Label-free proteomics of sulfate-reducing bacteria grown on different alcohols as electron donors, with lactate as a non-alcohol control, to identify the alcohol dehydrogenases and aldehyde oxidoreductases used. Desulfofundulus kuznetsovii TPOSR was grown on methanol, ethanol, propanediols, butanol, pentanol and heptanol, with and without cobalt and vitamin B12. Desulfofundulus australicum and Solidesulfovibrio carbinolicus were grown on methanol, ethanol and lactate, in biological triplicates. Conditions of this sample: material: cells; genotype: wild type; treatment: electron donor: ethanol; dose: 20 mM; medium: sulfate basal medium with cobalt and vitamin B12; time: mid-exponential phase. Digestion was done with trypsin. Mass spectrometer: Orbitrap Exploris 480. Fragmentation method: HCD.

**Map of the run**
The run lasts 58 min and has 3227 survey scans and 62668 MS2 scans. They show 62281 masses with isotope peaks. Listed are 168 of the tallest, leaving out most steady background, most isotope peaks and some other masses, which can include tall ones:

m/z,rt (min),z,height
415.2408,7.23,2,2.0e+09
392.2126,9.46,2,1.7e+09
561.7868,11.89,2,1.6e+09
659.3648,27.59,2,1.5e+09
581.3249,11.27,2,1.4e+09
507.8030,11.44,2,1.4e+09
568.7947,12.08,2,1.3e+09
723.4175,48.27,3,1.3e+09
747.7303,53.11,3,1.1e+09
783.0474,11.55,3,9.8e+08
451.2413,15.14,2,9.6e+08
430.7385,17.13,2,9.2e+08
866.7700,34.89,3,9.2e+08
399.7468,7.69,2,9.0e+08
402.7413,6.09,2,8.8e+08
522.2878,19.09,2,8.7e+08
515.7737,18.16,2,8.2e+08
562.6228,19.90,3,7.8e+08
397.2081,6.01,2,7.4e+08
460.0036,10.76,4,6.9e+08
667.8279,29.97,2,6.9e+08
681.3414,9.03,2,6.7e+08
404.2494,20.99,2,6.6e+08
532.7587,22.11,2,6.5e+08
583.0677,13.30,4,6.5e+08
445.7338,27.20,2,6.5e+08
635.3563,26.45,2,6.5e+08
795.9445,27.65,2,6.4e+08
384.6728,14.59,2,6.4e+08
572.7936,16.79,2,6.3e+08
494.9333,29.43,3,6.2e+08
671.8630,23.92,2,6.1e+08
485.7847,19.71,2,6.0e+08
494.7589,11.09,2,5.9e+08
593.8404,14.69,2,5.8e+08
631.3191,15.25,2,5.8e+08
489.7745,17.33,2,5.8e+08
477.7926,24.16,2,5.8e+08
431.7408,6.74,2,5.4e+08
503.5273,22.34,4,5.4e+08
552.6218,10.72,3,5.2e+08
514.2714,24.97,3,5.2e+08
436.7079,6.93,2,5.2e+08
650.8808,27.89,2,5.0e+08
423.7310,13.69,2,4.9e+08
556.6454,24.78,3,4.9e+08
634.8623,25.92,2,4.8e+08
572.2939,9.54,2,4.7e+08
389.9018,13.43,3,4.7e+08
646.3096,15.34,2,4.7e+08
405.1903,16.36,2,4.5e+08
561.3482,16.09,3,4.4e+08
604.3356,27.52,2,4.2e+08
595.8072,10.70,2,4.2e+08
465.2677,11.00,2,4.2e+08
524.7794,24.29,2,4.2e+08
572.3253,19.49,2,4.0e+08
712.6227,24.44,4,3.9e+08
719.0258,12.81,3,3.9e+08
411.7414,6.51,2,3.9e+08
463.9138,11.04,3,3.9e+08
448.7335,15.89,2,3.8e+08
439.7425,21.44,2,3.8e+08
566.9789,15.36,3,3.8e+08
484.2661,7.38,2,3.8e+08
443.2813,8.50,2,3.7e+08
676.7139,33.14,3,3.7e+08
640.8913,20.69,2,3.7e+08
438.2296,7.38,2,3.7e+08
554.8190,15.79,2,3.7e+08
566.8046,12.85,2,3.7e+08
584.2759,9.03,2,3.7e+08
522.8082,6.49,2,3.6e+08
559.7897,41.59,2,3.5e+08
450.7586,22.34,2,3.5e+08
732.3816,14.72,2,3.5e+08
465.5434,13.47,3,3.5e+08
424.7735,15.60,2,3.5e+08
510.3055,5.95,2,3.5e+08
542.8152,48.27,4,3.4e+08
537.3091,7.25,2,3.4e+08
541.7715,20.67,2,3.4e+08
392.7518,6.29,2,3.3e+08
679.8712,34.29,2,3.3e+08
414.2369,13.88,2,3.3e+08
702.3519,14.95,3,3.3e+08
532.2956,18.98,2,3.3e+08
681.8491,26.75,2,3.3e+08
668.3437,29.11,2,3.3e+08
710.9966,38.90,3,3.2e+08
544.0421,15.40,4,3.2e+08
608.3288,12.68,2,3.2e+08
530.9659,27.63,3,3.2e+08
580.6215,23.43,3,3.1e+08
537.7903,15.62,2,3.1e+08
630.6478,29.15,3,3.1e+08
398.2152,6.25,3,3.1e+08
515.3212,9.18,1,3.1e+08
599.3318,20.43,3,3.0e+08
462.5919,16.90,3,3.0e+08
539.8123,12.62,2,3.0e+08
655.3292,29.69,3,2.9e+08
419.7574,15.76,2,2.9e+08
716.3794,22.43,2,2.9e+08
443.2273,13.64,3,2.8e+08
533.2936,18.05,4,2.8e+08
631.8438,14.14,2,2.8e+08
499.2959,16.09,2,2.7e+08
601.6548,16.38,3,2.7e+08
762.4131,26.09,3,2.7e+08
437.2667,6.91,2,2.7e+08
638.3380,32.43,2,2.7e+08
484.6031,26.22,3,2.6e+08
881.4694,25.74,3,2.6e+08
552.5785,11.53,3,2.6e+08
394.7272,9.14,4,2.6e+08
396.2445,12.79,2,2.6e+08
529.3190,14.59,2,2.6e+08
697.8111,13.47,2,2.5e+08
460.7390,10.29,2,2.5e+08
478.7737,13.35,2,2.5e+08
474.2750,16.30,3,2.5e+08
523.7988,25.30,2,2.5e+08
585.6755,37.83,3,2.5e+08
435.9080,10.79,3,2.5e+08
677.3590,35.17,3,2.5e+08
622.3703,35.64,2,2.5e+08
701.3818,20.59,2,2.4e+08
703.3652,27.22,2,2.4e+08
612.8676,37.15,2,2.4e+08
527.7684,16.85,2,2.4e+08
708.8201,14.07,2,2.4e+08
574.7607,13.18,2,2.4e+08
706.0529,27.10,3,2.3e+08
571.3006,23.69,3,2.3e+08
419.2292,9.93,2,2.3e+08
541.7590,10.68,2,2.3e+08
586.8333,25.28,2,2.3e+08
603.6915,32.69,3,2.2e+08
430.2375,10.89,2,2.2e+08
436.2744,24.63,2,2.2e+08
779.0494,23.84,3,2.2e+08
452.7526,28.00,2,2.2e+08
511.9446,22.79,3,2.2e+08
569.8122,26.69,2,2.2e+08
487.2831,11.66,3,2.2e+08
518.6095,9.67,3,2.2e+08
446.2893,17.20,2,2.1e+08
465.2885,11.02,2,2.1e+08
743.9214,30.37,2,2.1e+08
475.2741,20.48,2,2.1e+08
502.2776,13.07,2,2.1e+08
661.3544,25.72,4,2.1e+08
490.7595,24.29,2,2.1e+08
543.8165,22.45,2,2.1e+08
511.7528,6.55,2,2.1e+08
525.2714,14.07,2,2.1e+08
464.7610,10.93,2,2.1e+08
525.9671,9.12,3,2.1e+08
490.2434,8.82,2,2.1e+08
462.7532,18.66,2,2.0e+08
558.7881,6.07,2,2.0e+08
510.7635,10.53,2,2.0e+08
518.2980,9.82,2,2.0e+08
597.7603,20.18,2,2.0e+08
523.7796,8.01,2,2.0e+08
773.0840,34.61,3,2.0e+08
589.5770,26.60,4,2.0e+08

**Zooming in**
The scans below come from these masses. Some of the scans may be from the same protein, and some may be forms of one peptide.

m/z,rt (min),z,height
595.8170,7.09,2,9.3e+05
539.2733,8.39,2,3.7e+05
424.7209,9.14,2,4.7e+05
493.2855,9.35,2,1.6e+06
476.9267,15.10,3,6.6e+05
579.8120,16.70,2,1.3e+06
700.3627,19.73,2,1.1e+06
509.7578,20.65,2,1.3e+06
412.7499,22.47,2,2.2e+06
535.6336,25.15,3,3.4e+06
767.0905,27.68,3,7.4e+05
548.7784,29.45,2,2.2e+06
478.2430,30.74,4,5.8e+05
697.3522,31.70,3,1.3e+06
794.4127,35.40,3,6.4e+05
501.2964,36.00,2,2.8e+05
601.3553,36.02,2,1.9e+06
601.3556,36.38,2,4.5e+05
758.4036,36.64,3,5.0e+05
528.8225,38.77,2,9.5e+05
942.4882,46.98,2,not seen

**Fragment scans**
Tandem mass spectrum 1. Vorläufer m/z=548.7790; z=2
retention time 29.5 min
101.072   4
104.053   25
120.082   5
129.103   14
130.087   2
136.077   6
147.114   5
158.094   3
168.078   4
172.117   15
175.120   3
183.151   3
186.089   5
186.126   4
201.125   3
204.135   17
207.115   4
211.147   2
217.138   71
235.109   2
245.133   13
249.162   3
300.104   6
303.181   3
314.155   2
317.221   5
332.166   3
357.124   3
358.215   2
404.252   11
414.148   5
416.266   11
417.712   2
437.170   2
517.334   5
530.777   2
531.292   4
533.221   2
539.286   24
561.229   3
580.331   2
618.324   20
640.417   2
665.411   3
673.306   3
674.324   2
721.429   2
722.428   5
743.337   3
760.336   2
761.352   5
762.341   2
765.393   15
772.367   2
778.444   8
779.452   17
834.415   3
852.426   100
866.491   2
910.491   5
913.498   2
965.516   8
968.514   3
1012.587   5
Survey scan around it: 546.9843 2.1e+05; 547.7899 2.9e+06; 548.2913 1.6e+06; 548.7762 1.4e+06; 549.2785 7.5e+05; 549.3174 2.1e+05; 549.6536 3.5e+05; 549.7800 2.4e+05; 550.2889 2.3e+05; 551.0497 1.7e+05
Top hit: MISFSDIAGR [very strong, 99%]
Protein: Fusaric acid resistance protein (C3Y92_04450, A0A4V0YQJ6, Solidesulfovibrio carbinolicus)
Ion assignments: {"852.426": "y8+", "217.138": "a2+", "104.053": "Imm-M", "618.324": "y6+", "765.393": "y7+", "245.133": "b2+", "416.266": "y4+", "965.516": "y9+", "120.082": "Imm-F", "531.292": "y5+", "207.115": "int(SF-CO)", "834.415": "y8-H2O+", "175.120": "y1+", "303.181": "y3+", "332.166": "b3+", "201.125": "int(IS)", "158.094": "y1-NH3+", "235.109": "int(SF)", "437.170": "int(SFSD)", "314.155": "b3-H2O+", "417.712": "y8-H2O++"}

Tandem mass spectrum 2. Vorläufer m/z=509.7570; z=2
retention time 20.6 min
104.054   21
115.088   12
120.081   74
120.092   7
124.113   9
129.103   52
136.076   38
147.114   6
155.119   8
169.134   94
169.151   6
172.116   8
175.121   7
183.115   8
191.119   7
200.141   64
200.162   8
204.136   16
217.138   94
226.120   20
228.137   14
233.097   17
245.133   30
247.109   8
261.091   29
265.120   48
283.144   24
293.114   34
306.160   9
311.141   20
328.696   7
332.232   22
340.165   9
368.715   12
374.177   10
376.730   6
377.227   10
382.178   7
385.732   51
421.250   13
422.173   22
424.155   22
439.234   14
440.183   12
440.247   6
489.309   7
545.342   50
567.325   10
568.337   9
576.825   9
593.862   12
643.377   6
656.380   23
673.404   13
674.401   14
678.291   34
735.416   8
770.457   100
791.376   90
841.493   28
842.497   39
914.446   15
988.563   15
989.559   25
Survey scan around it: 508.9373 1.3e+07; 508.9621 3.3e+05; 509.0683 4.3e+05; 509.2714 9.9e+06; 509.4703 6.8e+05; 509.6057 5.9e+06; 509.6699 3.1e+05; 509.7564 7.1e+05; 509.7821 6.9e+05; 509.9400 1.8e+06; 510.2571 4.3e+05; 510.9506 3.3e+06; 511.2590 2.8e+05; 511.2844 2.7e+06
Top hit: NILNEEMR [weak, 45%]
Protein: histidine kinase (C3Y92_03250, A0A4P6HKB7, Solidesulfovibrio carbinolicus), if the peptide is right
Ion assignments: {"791.376": "y6+", "200.141": "a2+", "678.291": "y5+", "104.054": "Imm-M", "228.137": "b2+", "306.160": "y2+", "175.121": "y1+"}
Looks chimeric with: IMEYFAPQGGVKGK, 3+, precursor 508.94. Ions: y1+ 147.114, y2+ 204.136, b2+ 245.133, y3+ 332.232, b3+ 374.177, y6+ 545.342, y7+ 673.404, y8+ 770.457, y9+ 841.493, y10+ 988.563

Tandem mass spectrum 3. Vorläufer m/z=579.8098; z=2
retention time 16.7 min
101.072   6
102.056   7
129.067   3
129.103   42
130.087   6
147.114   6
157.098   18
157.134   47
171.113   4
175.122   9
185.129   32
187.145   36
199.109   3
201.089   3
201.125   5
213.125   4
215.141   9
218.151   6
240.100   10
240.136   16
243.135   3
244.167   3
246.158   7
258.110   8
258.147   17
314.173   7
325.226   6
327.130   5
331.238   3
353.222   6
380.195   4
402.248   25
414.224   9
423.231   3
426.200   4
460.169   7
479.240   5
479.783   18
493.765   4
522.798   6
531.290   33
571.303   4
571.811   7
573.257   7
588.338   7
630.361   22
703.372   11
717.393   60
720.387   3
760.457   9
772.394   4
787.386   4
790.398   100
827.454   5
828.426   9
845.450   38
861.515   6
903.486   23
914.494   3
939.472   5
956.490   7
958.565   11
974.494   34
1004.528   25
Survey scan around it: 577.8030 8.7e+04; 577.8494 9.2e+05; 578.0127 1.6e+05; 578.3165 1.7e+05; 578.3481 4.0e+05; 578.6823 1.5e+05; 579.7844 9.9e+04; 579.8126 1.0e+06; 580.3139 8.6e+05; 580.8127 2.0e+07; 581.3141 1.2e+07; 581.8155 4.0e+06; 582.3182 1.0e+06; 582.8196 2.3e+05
Top hit: ALEQSVEGVAR [strong, 90%]
Protein: histidine kinase (C3Y92_03250, A0A4P6HKB7, Solidesulfovibrio carbinolicus)
Ion assignments: {"717.393": "y7+", "157.134": "a2+", "129.103": "int(GV-CO)", "845.450": "y8+", "974.494": "y9+", "531.290": "y5+", "185.129": "b2+", "402.248": "y4+", "630.361": "y6+", "157.098": "int(GV)", "240.100": "int(EQ-H2O)", "215.141": "int(LE-CO)", "828.426": "y8-NH3+", "175.122": "y1+", "414.224": "y8-H2O++", "258.110": "int(EQ)", "102.056": "Imm-E", "956.490": "y9-H2O+", "246.158": "y2+", "314.173": "b3+", "101.072": "Imm-Q", "479.240": "y9-NH3++", "171.113": "int(VA)", "571.303": "prec-NH3++", "243.135": "int(LE)", "423.231": "y8++"}

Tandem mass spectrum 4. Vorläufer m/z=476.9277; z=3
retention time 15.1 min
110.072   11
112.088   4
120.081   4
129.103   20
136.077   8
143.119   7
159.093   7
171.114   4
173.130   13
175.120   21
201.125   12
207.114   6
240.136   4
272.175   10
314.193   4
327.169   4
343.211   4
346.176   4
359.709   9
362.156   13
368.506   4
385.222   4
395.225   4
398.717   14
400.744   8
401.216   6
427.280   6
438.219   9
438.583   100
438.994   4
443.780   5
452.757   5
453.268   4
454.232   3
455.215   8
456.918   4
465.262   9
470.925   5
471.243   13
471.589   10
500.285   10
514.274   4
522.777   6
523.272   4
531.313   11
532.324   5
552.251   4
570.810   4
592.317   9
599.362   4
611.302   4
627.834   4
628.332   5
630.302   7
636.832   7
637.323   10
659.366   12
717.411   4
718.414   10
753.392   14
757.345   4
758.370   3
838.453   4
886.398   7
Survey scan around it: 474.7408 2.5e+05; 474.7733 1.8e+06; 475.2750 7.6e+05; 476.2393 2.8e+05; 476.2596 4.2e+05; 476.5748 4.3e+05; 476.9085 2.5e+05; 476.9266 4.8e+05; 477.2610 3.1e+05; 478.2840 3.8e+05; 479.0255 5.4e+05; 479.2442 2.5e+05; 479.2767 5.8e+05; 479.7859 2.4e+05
Top hit: DLRDEQEVLRR [very strong, 99%]
Protein: histidine kinase (C3Y92_03250, A0A4P6HKB7, Solidesulfovibrio carbinolicus)
Ion assignments: {"438.583": "y10+++", "175.120": "y1+", "471.243": "prec-NH3+++", "201.125": "a2+", "592.317": "y9-NH3++", "465.262": "y7++", "400.744": "y6++", "886.398": "b7+", "522.777": "y8++", "427.280": "y3-NH3+", "628.332": "b10++ 13C", "470.925": "prec-H2O+++", "757.345": "b6+", "514.274": "y8-NH3++", "314.193": "y2-NH3+", "112.088": "Imm-R-NH3", "627.834": "b10++", "385.222": "b3+"}

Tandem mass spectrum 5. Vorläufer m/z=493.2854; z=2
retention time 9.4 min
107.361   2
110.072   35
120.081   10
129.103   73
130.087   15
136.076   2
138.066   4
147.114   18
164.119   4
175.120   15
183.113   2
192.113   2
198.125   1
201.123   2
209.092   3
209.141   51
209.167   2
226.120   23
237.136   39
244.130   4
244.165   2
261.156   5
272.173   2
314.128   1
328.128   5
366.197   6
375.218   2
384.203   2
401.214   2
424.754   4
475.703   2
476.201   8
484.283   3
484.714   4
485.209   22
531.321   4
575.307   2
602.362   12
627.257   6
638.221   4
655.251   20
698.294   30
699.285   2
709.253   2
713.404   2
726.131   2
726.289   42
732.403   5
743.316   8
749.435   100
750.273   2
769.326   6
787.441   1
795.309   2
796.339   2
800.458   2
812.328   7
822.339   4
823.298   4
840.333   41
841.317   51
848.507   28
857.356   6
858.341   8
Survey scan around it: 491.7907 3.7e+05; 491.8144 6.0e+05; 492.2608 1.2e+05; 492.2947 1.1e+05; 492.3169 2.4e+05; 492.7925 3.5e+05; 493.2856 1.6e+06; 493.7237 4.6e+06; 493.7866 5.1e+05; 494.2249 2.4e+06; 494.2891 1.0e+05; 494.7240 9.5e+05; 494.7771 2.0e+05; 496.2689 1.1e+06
Top hit: HVFALKDR [very strong, 99%]
Protein: Fusaric acid resistance protein (C3Y92_04450, A0A4V0YQJ6, Solidesulfovibrio carbinolicus)
Ion assignments: {"749.435": "y6+", "209.141": "a2+", "237.136": "b2+", "110.072": "Imm-H", "848.507": "y7+", "175.120": "y1+", "602.362": "y5+", "120.081": "Imm-F", "366.197": "b3-H2O+", "732.403": "y6-NH3+", "531.321": "y4+", "244.130": "int(KD)", "424.754": "y7++", "484.283": "prec-H2O++", "384.203": "b3+", "401.214": "y3-NH3+", "375.218": "y6++"}

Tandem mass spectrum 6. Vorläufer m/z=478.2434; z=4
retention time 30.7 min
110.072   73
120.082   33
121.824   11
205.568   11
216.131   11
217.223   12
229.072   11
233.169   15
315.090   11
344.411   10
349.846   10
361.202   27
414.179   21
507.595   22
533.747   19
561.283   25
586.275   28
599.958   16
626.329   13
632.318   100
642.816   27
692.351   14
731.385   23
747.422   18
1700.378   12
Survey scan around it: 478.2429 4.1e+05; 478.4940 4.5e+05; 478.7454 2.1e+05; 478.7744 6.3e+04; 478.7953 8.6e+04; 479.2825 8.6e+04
Top hit: LFEHVLGMDHVAAEWR [very strong, 99%]
Protein: Fusaric acid resistance protein (C3Y92_04450, A0A4V0YQJ6, Solidesulfovibrio carbinolicus)
Ion assignments: {"632.318": "y5+", "110.072": "Imm-H", "120.082": "Imm-F", "586.275": "y10++", "361.202": "y2+", "642.816": "y11++", "561.283": "y4+", "731.385": "y6+", "507.595": "y13+++", "414.179": "int(FEH)", "233.169": "a2+", "692.351": "y12++", "626.329": "b5+"}

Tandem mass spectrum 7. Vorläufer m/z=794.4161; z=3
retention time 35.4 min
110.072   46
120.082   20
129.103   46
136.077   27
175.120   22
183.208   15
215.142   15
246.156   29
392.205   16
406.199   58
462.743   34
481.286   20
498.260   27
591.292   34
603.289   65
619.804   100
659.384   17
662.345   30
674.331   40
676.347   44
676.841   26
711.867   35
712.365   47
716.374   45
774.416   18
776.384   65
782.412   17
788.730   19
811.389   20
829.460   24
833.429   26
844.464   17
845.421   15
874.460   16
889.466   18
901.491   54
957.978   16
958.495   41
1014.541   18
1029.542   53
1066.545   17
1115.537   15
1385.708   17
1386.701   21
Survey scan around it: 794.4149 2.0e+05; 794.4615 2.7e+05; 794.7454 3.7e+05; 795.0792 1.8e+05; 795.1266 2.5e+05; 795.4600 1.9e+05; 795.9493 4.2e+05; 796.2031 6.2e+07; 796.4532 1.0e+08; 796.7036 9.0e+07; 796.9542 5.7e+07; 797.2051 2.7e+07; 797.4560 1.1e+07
Top hit: RPDYAAHLAGEGLAELLGNADAR picked at isotope +1 [strong, 90%]
Protein: DNA primase (dnaG, A0A4P6HQK6, Solidesulfovibrio carbinolicus)
Ion assignments: {"619.804": "b12++", "776.384": "b15++", "603.289": "b5+", "406.199": "b7++", "1029.542": "y10+", "712.365": "b14++ 13C", "110.072": "Imm-H", "716.374": "y7+", "676.347": "b13++", "958.495": "y9+", "674.331": "b6+", "711.867": "b14++", "462.743": "b8++", "591.292": "b11++", "246.156": "y2+", "498.260": "b9++", "136.077": "Imm-Y", "829.460": "y8+", "175.120": "y1+", "1386.701": "y14+ 13C", "811.389": "b7+", "889.466": "b17++", "1385.708": "y14+"}

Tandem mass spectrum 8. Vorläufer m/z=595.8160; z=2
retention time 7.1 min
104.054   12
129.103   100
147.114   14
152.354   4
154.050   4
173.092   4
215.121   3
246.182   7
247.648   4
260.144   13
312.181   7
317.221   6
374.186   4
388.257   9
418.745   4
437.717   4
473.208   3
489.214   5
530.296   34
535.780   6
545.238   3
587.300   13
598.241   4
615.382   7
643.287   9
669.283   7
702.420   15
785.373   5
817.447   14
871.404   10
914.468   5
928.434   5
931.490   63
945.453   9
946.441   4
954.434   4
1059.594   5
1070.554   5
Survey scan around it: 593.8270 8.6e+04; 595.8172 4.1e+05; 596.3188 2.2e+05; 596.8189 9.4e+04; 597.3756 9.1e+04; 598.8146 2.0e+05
Top hit: MKNDSGAVAAVK [very strong, 99%]
Protein: DNA primase (dnaG, A0A4P6HQK6, Solidesulfovibrio carbinolicus)
Ion assignments: {"129.103": "y1-H2O+", "931.490": "y10+", "530.296": "y11++", "702.420": "y8+", "817.447": "y9+", "147.114": "y1+", "260.144": "b2+", "587.300": "prec-NH3++", "104.054": "Imm-M", "945.453": "b10+", "388.257": "y4+", "615.382": "y7+", "246.182": "y2+", "317.221": "y3+", "489.214": "b4+", "928.434": "b10-NH3+", "1059.594": "y11+", "914.468": "y10-NH3+", "785.373": "b8-H2O+", "374.186": "b3+"}

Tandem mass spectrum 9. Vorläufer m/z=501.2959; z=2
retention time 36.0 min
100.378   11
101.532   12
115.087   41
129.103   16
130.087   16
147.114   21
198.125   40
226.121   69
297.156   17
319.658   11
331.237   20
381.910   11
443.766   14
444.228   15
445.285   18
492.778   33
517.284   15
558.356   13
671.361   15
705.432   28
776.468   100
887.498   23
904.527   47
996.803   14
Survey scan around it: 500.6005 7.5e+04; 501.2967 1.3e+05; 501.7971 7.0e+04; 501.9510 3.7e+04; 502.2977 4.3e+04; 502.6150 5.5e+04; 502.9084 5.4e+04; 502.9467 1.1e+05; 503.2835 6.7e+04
Top hit: PQAFINALK [very strong, 99%]
Protein: Uncharacterized protein (C3Y92_19685, A0A4P6I5I3, Solidesulfovibrio carbinolicus)
Ion assignments: {"776.468": "y7+", "226.121": "b2+", "904.527": "y8+", "198.125": "a2+", "492.778": "prec-NH3++", "705.432": "y6+", "887.498": "y8-NH3+", "147.114": "y1+", "331.237": "y3+", "445.285": "y4+", "297.156": "b3+", "130.087": "y1-NH3+", "129.103": "y1-H2O+", "444.228": "b4+", "671.361": "b6+", "558.356": "y5+"}

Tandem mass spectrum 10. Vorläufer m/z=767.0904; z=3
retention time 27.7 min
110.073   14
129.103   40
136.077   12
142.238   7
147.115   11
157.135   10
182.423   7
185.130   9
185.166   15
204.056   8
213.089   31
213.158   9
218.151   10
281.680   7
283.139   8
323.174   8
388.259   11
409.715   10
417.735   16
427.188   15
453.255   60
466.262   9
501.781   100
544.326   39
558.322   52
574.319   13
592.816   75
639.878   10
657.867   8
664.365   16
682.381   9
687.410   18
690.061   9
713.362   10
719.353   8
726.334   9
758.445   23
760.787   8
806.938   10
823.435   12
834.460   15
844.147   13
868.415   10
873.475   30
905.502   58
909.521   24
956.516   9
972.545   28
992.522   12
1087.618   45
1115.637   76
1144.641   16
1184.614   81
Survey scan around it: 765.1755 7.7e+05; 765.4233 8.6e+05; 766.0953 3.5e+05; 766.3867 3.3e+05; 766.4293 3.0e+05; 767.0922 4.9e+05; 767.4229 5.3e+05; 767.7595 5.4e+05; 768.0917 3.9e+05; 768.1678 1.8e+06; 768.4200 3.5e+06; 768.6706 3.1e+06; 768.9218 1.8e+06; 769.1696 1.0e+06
Top hit: LAAHLRGDAPLPDVDALDAAVAK [very strong, 99%]
Protein: Fusaric acid resistance protein (C3Y92_04450, A0A4V0YQJ6, Solidesulfovibrio carbinolicus)
Ion assignments: {"501.781": "b10++", "1184.614": "y12+", "1115.637": "b11+", "592.816": "y12++", "453.255": "b9++", "905.502": "b9+", "558.322": "b11++", "129.103": "y1-H2O+", "213.089": "int(PD)", "873.475": "y9+", "972.545": "y10+", "758.445": "y8+", "687.410": "y7+", "417.735": "b8++", "664.365": "b13++", "427.188": "int(PDVD)", "834.460": "b8+", "110.073": "Imm-H", "574.319": "y6+", "147.115": "y1+", "388.259": "y4+", "806.938": "b16++", "157.135": "a2+", "218.151": "y2+", "956.516": "b19++", "185.130": "b2+"}

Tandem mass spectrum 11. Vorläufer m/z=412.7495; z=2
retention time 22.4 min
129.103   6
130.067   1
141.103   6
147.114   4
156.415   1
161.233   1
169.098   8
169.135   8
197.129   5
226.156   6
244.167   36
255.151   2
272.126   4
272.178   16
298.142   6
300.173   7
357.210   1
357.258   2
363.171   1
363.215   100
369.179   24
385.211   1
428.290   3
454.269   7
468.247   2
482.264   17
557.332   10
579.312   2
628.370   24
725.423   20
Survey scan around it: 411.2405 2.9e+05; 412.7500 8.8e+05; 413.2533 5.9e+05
Top hit: no peptide assigned

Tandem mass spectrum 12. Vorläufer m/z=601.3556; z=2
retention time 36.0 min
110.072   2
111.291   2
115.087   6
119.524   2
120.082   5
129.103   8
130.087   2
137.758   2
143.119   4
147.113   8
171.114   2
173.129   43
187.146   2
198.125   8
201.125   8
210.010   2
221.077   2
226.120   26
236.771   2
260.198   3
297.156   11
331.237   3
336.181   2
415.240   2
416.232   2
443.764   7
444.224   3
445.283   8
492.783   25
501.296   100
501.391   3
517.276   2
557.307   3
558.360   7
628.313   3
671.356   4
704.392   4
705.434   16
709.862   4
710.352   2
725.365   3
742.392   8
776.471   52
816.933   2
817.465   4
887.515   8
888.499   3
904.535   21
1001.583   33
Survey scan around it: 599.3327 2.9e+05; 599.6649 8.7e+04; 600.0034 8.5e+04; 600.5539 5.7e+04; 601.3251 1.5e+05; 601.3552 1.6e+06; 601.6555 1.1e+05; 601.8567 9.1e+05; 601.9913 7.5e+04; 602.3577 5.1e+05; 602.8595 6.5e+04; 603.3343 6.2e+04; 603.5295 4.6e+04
Relative to scan 9, the neutral mass is about 200.12 Da heavier. The two peak together, so the shorter may have broken off the longer in the ion source. Shared peaks include scan 9's y1+, y3+, y4+, y5+, y6+, y7+ and y8+.
Top hit: SLPQAFINALK [very strong, 99%]
Protein: Uncharacterized protein (C3Y92_19685, A0A4P6I5I3, Solidesulfovibrio carbinolicus)
Ion assignments: {"501.296": "y9++", "776.471": "y7+", "173.129": "a2+", "1001.583": "y9+", "226.120": "int(PQ)", "492.783": "y9-NH3++", "904.535": "y8+", "705.434": "y6+", "297.156": "int(PQA)", "147.113": "y1+", "129.103": "y1-H2O+", "445.283": "y4+", "198.125": "int(PQ-CO)", "201.125": "b2+", "558.360": "y5+", "120.082": "Imm-F", "671.356": "int(PQAFIN)", "444.224": "int(PQAF)", "557.307": "int(PQAFI)", "331.237": "y3+", "260.198": "y2+", "130.087": "y1-NH3+"}

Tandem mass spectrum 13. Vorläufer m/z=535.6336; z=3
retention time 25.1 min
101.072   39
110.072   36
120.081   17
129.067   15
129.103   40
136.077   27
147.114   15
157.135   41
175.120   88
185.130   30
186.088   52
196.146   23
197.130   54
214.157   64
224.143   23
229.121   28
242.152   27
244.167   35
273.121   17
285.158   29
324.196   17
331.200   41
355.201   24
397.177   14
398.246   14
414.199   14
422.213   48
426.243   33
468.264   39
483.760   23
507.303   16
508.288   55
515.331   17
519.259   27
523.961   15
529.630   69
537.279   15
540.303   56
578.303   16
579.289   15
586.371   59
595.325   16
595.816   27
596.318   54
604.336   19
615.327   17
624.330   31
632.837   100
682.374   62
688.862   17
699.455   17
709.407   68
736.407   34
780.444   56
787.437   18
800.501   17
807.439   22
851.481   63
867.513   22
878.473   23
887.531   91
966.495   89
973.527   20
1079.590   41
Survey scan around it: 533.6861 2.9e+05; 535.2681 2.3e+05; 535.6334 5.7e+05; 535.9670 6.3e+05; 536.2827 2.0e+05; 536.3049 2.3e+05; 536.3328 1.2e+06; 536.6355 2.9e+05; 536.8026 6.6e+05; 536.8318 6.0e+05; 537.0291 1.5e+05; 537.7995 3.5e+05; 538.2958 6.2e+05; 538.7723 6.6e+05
Top hit: QLVGQLDAALQHSPK [very strong, 99%]
Protein: Uncharacterized protein (C3Y92_19685, A0A4P6I5I3, Solidesulfovibrio carbinolicus)
Ion assignments: {"632.837": "y12++", "966.495": "y9+", "529.630": "prec-H2O+++", "709.407": "y6+", "214.157": "a2+", "851.481": "y8+", "682.374": "y13++", "540.303": "y10++", "780.444": "y7+", "508.288": "b5-H2O+", "596.318": "y5+", "186.088": "int(GQ)", "331.200": "y3+", "1079.590": "y10+", "129.103": "y1-H2O+", "101.072": "a1+", "468.264": "y4+", "110.072": "Imm-H", "244.167": "y2+", "736.407": "b7-H2O+", "426.243": "y8++", "624.330": "y12-NH3++", "285.158": "int(VGQ)", "229.121": "int(LD)", "595.816": "y11-NH3++", "242.152": "b2+", "355.201": "y6++", "224.143": "b2-H2O+", "878.473": "b9-H2O+", "483.760": "y9++", "807.439": "b8-H2O+", "604.336": "y11++", "324.196": "b3-NH3+", "595.325": "y11-H2O++", "578.303": "y5-H2O+", "147.114": "y1+", "579.289": "y5-NH3+", "414.199": "int(GQLD)", "398.246": "b4+"}
Looks chimeric with: AISTIALVGAR, 2+, precursor 536.33. Ions: y1+ 175.120, b2+ 185.130, y5+ 515.331, y6+ 586.371, y7+ 699.455, y8+ 800.501

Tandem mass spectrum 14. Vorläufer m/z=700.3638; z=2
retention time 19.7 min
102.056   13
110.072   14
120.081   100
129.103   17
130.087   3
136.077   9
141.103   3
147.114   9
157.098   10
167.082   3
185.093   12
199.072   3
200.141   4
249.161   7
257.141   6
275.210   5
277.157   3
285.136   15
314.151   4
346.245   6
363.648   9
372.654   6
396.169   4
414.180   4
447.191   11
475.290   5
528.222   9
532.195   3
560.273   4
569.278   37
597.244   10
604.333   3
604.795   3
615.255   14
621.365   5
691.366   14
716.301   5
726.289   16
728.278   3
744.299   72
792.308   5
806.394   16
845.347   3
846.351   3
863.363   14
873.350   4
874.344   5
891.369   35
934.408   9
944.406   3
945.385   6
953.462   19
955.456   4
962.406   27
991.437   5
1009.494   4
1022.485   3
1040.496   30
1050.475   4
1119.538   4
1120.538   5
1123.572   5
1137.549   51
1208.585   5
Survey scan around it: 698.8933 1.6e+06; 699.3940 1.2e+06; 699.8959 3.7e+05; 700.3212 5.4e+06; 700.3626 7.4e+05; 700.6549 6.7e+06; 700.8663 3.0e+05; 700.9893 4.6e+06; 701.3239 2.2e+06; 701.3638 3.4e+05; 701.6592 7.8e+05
Top hit: YLNSAETPIYTK [strong, 90%]
Protein: DNA primase (dnaG, A0A4P6HQK6, Solidesulfovibrio carbinolicus)
Ion assignments: {"129.103": "y1-H2O+", "691.366": "prec-H2O++", "102.056": "Imm-E", "136.077": "Imm-Y", "147.114": "y1+", "249.161": "a2+", "1123.572": "y10+", "621.365": "y5+", "130.087": "y1-NH3+", "277.157": "b2+", "604.333": "y5-NH3+"}
Looks chimeric with: HFENSEFAPSFDSEEAKK, 3+, precursor 700.32. Ions: y2+ 275.210, b2+ 285.136, y3+ 346.245, b3+ 414.180, y4+ 475.290, b4+ 528.222, b5+ 615.255, b6+ 744.299, y7+ 806.394, b7+ 891.369, y8+ 953.462, b8+ 962.406, y9+ 1040.496, y10+ 1137.549, y11+ 1208.585

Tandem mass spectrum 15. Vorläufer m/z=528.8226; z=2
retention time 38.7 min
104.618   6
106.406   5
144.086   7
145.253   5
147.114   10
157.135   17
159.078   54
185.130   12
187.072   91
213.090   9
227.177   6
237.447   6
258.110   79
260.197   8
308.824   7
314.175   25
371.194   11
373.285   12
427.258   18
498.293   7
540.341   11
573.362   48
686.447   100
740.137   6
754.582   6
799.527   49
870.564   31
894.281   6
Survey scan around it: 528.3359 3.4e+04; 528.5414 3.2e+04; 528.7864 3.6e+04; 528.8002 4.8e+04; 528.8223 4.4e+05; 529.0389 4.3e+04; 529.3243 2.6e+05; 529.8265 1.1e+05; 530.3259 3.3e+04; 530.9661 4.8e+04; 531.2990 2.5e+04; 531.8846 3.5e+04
Top hit: DAAILAEILK [very strong, 99%]
Protein: DUF2079 domain-containing protein (C3Y92_01340, A0A4P6HFX2, Solidesulfovibrio carbinolicus)
Ion assignments: {"686.447": "y6+", "187.072": "b2+", "258.110": "b3+", "159.078": "a2+", "799.527": "y7+", "573.362": "y5+", "870.564": "y8+", "314.175": "int(LAE)", "427.258": "int(ILAE)", "157.135": "int(AI-CO)", "185.130": "int(AI)", "373.285": "y3+", "371.194": "b4+", "147.114": "y1+", "260.197": "y2+", "227.177": "int(IL)"}

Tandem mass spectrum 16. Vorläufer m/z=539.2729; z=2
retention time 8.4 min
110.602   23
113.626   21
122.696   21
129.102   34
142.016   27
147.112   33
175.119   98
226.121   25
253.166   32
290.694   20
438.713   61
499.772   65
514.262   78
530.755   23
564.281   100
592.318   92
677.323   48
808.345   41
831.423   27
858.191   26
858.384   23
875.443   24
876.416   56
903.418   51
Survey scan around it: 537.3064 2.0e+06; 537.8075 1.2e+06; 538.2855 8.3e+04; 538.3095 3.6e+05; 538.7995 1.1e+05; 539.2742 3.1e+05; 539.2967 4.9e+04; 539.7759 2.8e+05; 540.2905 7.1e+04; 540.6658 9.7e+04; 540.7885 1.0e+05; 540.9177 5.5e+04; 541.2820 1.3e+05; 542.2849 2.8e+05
Top hit: IREDYPER [moderate, 80%]
Protein: Fusaric acid resistance protein (C3Y92_04450, A0A4V0YQJ6, Solidesulfovibrio carbinolicus), if the peptide is right
Ion assignments: {"564.281": "y4+", "175.119": "y1+", "514.262": "b4+", "903.418": "b7+", "677.323": "b5+", "808.345": "y6+", "253.166": "b2-NH3+", "530.755": "prec-NH3++"}

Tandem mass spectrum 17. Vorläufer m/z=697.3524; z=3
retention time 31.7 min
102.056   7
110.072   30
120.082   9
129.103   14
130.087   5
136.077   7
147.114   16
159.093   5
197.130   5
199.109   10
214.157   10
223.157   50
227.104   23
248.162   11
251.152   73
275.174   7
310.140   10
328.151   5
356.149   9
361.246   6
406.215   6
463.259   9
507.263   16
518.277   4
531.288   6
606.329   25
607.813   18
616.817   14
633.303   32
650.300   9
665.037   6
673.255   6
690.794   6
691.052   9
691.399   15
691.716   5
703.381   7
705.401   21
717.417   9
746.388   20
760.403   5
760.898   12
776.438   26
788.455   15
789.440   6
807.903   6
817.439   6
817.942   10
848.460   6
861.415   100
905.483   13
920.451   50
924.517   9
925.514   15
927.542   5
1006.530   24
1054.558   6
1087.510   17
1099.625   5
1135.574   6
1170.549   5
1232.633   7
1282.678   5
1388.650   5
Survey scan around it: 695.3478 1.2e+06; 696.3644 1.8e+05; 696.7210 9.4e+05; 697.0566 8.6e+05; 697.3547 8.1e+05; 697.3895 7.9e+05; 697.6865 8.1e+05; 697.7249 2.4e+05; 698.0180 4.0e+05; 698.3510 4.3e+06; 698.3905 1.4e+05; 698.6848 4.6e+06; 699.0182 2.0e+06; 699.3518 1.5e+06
Top hit: HLPEEMADLEHAGAEVLTK [very strong, 99%]
Protein: Fusaric acid resistance protein (C3Y92_04450, A0A4V0YQJ6, Solidesulfovibrio carbinolicus)
Ion assignments: {"251.152": "b2+", "223.157": "a2+", "920.451": "y17++", "110.072": "Imm-H", "147.114": "y1+", "788.455": "y8+", "925.514": "y9+", "129.103": "y1-H2O+", "248.162": "y2+", "463.259": "y9++", "717.417": "y7+", "356.149": "int(PEE)", "102.056": "Imm-E", "673.255": "int(PEEMAD)", "361.246": "y3+", "1054.558": "y10+", "1282.678": "y12+", "130.087": "y1-NH3+"}
Looks chimeric with: RFDVDIDPETEAVVTMGAK, 3+, precursor 698.35. Ions: y3+ 275.174, y4+ 406.215, y5+ 507.263, b4+ 518.277, y6+ 606.329, b5+ 633.303, y7+ 705.401, b6+ 746.388, y8+ 776.438, b7+ 861.415, y9+ 905.483, y10+ 1006.530, b9+ 1087.510, y11+ 1135.574, y12+ 1232.633

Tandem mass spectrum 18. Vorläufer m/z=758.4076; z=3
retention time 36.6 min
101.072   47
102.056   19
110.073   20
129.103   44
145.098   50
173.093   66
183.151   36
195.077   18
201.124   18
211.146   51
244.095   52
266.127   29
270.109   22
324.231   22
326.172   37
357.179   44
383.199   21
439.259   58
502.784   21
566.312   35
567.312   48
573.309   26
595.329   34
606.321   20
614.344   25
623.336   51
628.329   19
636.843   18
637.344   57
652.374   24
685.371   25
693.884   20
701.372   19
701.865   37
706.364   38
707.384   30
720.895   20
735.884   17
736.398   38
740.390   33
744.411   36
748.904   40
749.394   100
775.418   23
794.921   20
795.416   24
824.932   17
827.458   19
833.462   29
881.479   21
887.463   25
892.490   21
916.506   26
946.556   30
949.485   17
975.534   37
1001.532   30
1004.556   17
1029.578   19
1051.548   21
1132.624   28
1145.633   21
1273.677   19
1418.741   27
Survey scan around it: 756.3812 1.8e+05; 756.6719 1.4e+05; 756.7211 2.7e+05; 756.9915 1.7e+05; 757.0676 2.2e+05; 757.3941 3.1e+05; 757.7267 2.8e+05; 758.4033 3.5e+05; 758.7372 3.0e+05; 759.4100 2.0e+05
Top hit: TAVDLNAAVENTVTVAKNEWK [strong, 90%]
Protein: histidine kinase (C3Y92_03250, A0A4P6HKB7, Solidesulfovibrio carbinolicus)
Ion assignments: {"173.093": "b2+", "145.098": "a2+", "129.103": "y1-H2O+", "975.534": "y8+", "1001.532": "y18++", "1418.741": "y12+", "887.463": "y16++", "685.371": "b7+", "795.416": "y14++ 13C", "775.418": "y6+", "794.921": "y14++", "701.372": "y12-NH3++", "102.056": "Imm-E", "636.843": "y11-NH3++"}

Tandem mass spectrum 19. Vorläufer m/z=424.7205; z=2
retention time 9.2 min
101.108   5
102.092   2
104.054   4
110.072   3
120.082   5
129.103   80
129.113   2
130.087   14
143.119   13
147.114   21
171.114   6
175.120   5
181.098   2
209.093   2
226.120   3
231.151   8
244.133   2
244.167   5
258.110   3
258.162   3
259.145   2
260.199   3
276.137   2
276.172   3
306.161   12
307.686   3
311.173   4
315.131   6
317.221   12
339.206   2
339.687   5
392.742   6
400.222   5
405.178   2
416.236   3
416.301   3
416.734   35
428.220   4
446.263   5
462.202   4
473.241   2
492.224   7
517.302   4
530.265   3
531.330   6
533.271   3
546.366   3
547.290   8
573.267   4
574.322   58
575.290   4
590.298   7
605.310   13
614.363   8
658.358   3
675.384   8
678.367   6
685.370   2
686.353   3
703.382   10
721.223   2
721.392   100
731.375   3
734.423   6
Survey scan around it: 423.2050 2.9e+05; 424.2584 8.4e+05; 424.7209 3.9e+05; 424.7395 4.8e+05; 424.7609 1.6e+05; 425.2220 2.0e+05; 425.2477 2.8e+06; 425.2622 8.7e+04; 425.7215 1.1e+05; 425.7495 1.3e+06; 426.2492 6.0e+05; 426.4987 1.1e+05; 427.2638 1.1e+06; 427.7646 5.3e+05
Top hit: DKLADMR [weak, 45%]
Protein: Fusaric acid resistance protein (C3Y92_04450, A0A4V0YQJ6, Solidesulfovibrio carbinolicus), if the peptide is right
Ion assignments: {"605.310": "y5+", "306.161": "y2+", "492.224": "y4+", "101.108": "Imm-K", "175.120": "y1+", "104.054": "Imm-M", "226.120": "b2-H2O+", "339.206": "b3-H2O+", "244.133": "b2+", "129.113": "Imm-R"}
Looks chimeric with: KFGAEGIK, 2+, precursor 425.25. Ions: y1+ 147.114, y2+ 260.199, b2+ 276.172, y3+ 317.221, y4+ 446.263, y5+ 517.302, b5+ 533.271, y6+ 574.322, b6+ 590.298, b7+ 703.382, y7+ 721.392

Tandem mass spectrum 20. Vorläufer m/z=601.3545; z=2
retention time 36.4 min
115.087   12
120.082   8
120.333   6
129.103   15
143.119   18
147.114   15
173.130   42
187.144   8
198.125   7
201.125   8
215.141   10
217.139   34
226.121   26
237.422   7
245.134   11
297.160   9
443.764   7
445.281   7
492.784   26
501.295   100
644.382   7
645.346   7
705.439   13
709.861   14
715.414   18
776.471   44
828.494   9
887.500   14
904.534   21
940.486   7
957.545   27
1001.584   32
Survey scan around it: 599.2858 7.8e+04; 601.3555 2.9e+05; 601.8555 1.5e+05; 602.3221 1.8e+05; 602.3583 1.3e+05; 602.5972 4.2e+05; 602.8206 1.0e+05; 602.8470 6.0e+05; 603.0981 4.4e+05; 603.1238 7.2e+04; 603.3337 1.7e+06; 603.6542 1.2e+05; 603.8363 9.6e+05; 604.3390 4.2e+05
The same precursor as scan 12 and at about the same time. Shared peaks include scan 12's b2+, y1+, y4+, y6+, y7+, y8+, y9+ and y9++.
Top hit: SLPQAFINALK [very strong, 99%]
Protein: Uncharacterized protein (C3Y92_19685, A0A4P6I5I3, Solidesulfovibrio carbinolicus)
Ion assignments: {"501.295": "y9++", "776.471": "y7+", "173.130": "a2+", "1001.584": "y9+", "226.121": "int(PQ)", "492.784": "y9-NH3++", "904.534": "y8+", "129.103": "y1-H2O+", "147.114": "y1+", "887.500": "y8-NH3+", "705.439": "y6+", "297.160": "int(PQA)", "120.082": "Imm-F", "201.125": "b2+", "198.125": "int(PQ-CO)", "445.281": "y4+"}
Looks chimeric with: MIELADVLAAR, 2+, precursor 601.34. Ions: b2+ 245.134, y6+ 644.382, y7+ 715.414, y8+ 828.494, y9+ 957.545

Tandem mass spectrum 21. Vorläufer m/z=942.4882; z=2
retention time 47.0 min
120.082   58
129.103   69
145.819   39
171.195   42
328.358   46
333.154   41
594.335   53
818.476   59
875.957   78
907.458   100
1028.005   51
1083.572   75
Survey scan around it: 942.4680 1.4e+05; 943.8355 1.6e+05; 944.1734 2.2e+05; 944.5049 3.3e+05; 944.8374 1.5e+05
Top hit: KDIDDLTAYVANYRAR [weak, 50%]
Protein: Aspartate--tRNA(Asp/Asn) ligase (aspS, A0A1M4Y7V6, Desulfofundulus australicus), if the peptide is right
Ion assignments: {"1083.572": "y9+"}

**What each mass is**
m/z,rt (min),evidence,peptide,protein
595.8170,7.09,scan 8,MKNDSGAVAAVK,dnaG
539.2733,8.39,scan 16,IREDYPER (uncertain),"Fusaric acid resistance protein (A0A4V0YQJ6), if the peptide is right"
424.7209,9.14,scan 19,DKLADMR (only a guess),"Fusaric acid resistance protein (A0A4V0YQJ6), if the peptide is right"
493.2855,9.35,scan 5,HVFALKDR,Fusaric acid resistance protein (A0A4V0YQJ6)
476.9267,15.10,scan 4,DLRDEQEVLRR,histidine kinase (A0A4P6HKB7)
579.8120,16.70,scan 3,ALEQSVEGVAR,histidine kinase (A0A4P6HKB7)
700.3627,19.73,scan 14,YLNSAETPIYTK,dnaG
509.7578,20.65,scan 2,NILNEEMR (only a guess),"histidine kinase (A0A4P6HKB7), if the peptide is right"
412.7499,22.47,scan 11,unknown,-
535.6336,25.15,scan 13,QLVGQLDAALQHSPK,Uncharacterized protein (A0A4P6I5I3)
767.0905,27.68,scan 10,LAAHLRGDAPLPDVDALDAAVAK,Fusaric acid resistance protein (A0A4V0YQJ6)
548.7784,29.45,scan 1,MISFSDIAGR,Fusaric acid resistance protein (A0A4V0YQJ6)
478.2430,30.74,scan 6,LFEHVLGMDHVAAEWR,Fusaric acid resistance protein (A0A4V0YQJ6)
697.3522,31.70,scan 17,HLPEEMADLEHAGAEVLTK,Fusaric acid resistance protein (A0A4V0YQJ6)
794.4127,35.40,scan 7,RPDYAAHLAGEGLAELLGNADAR picked at isotope +1,dnaG
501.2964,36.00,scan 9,PQAFINALK,Uncharacterized protein (A0A4P6I5I3)
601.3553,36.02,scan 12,SLPQAFINALK,Uncharacterized protein (A0A4P6I5I3)
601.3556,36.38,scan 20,SLPQAFINALK,Uncharacterized protein (A0A4P6I5I3)
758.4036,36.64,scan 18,TAVDLNAAVENTVTVAKNEWK,histidine kinase (A0A4P6HKB7)
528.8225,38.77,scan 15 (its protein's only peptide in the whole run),DAAILAEILK,DUF2079 domain-containing protein (A0A4P6HFX2) (rests on one peptide)
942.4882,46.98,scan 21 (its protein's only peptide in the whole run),KDIDDLTAYVANYRAR (uncertain),"aspS, if the peptide is right (rests on one peptide)"

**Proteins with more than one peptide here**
- Scans 1, 5, 6, 10 and 17: 5 peptides of Fusaric acid resistance protein (C3Y92_04450, A0A4V0YQJ6, Solidesulfovibrio carbinolicus). These scans cover residues 1-10, 201-208, 246-261 and 268-309 of its 359 residues. Scans 16 and 19 may belong here too.
- Scans 3, 4 and 18: 3 peptides of histidine kinase (C3Y92_03250, A0A4P6HKB7, Solidesulfovibrio carbinolicus). These scans cover residues 250-260, 462-472 and 492-512 of its 658 residues. Scan 2 may belong here too.
- Scans 7, 8 and 14: 3 peptides of DNA primase (dnaG, A0A4P6HQK6, Solidesulfovibrio carbinolicus). These scans cover residues 1-12, 228-239 and 459-481 of its 576 residues.
- Scans 9, 12, 13 and 20: 3 peptides of Uncharacterized protein (C3Y92_19685, A0A4P6I5I3, Solidesulfovibrio carbinolicus). These scans cover residues 221-246 of its 289 residues.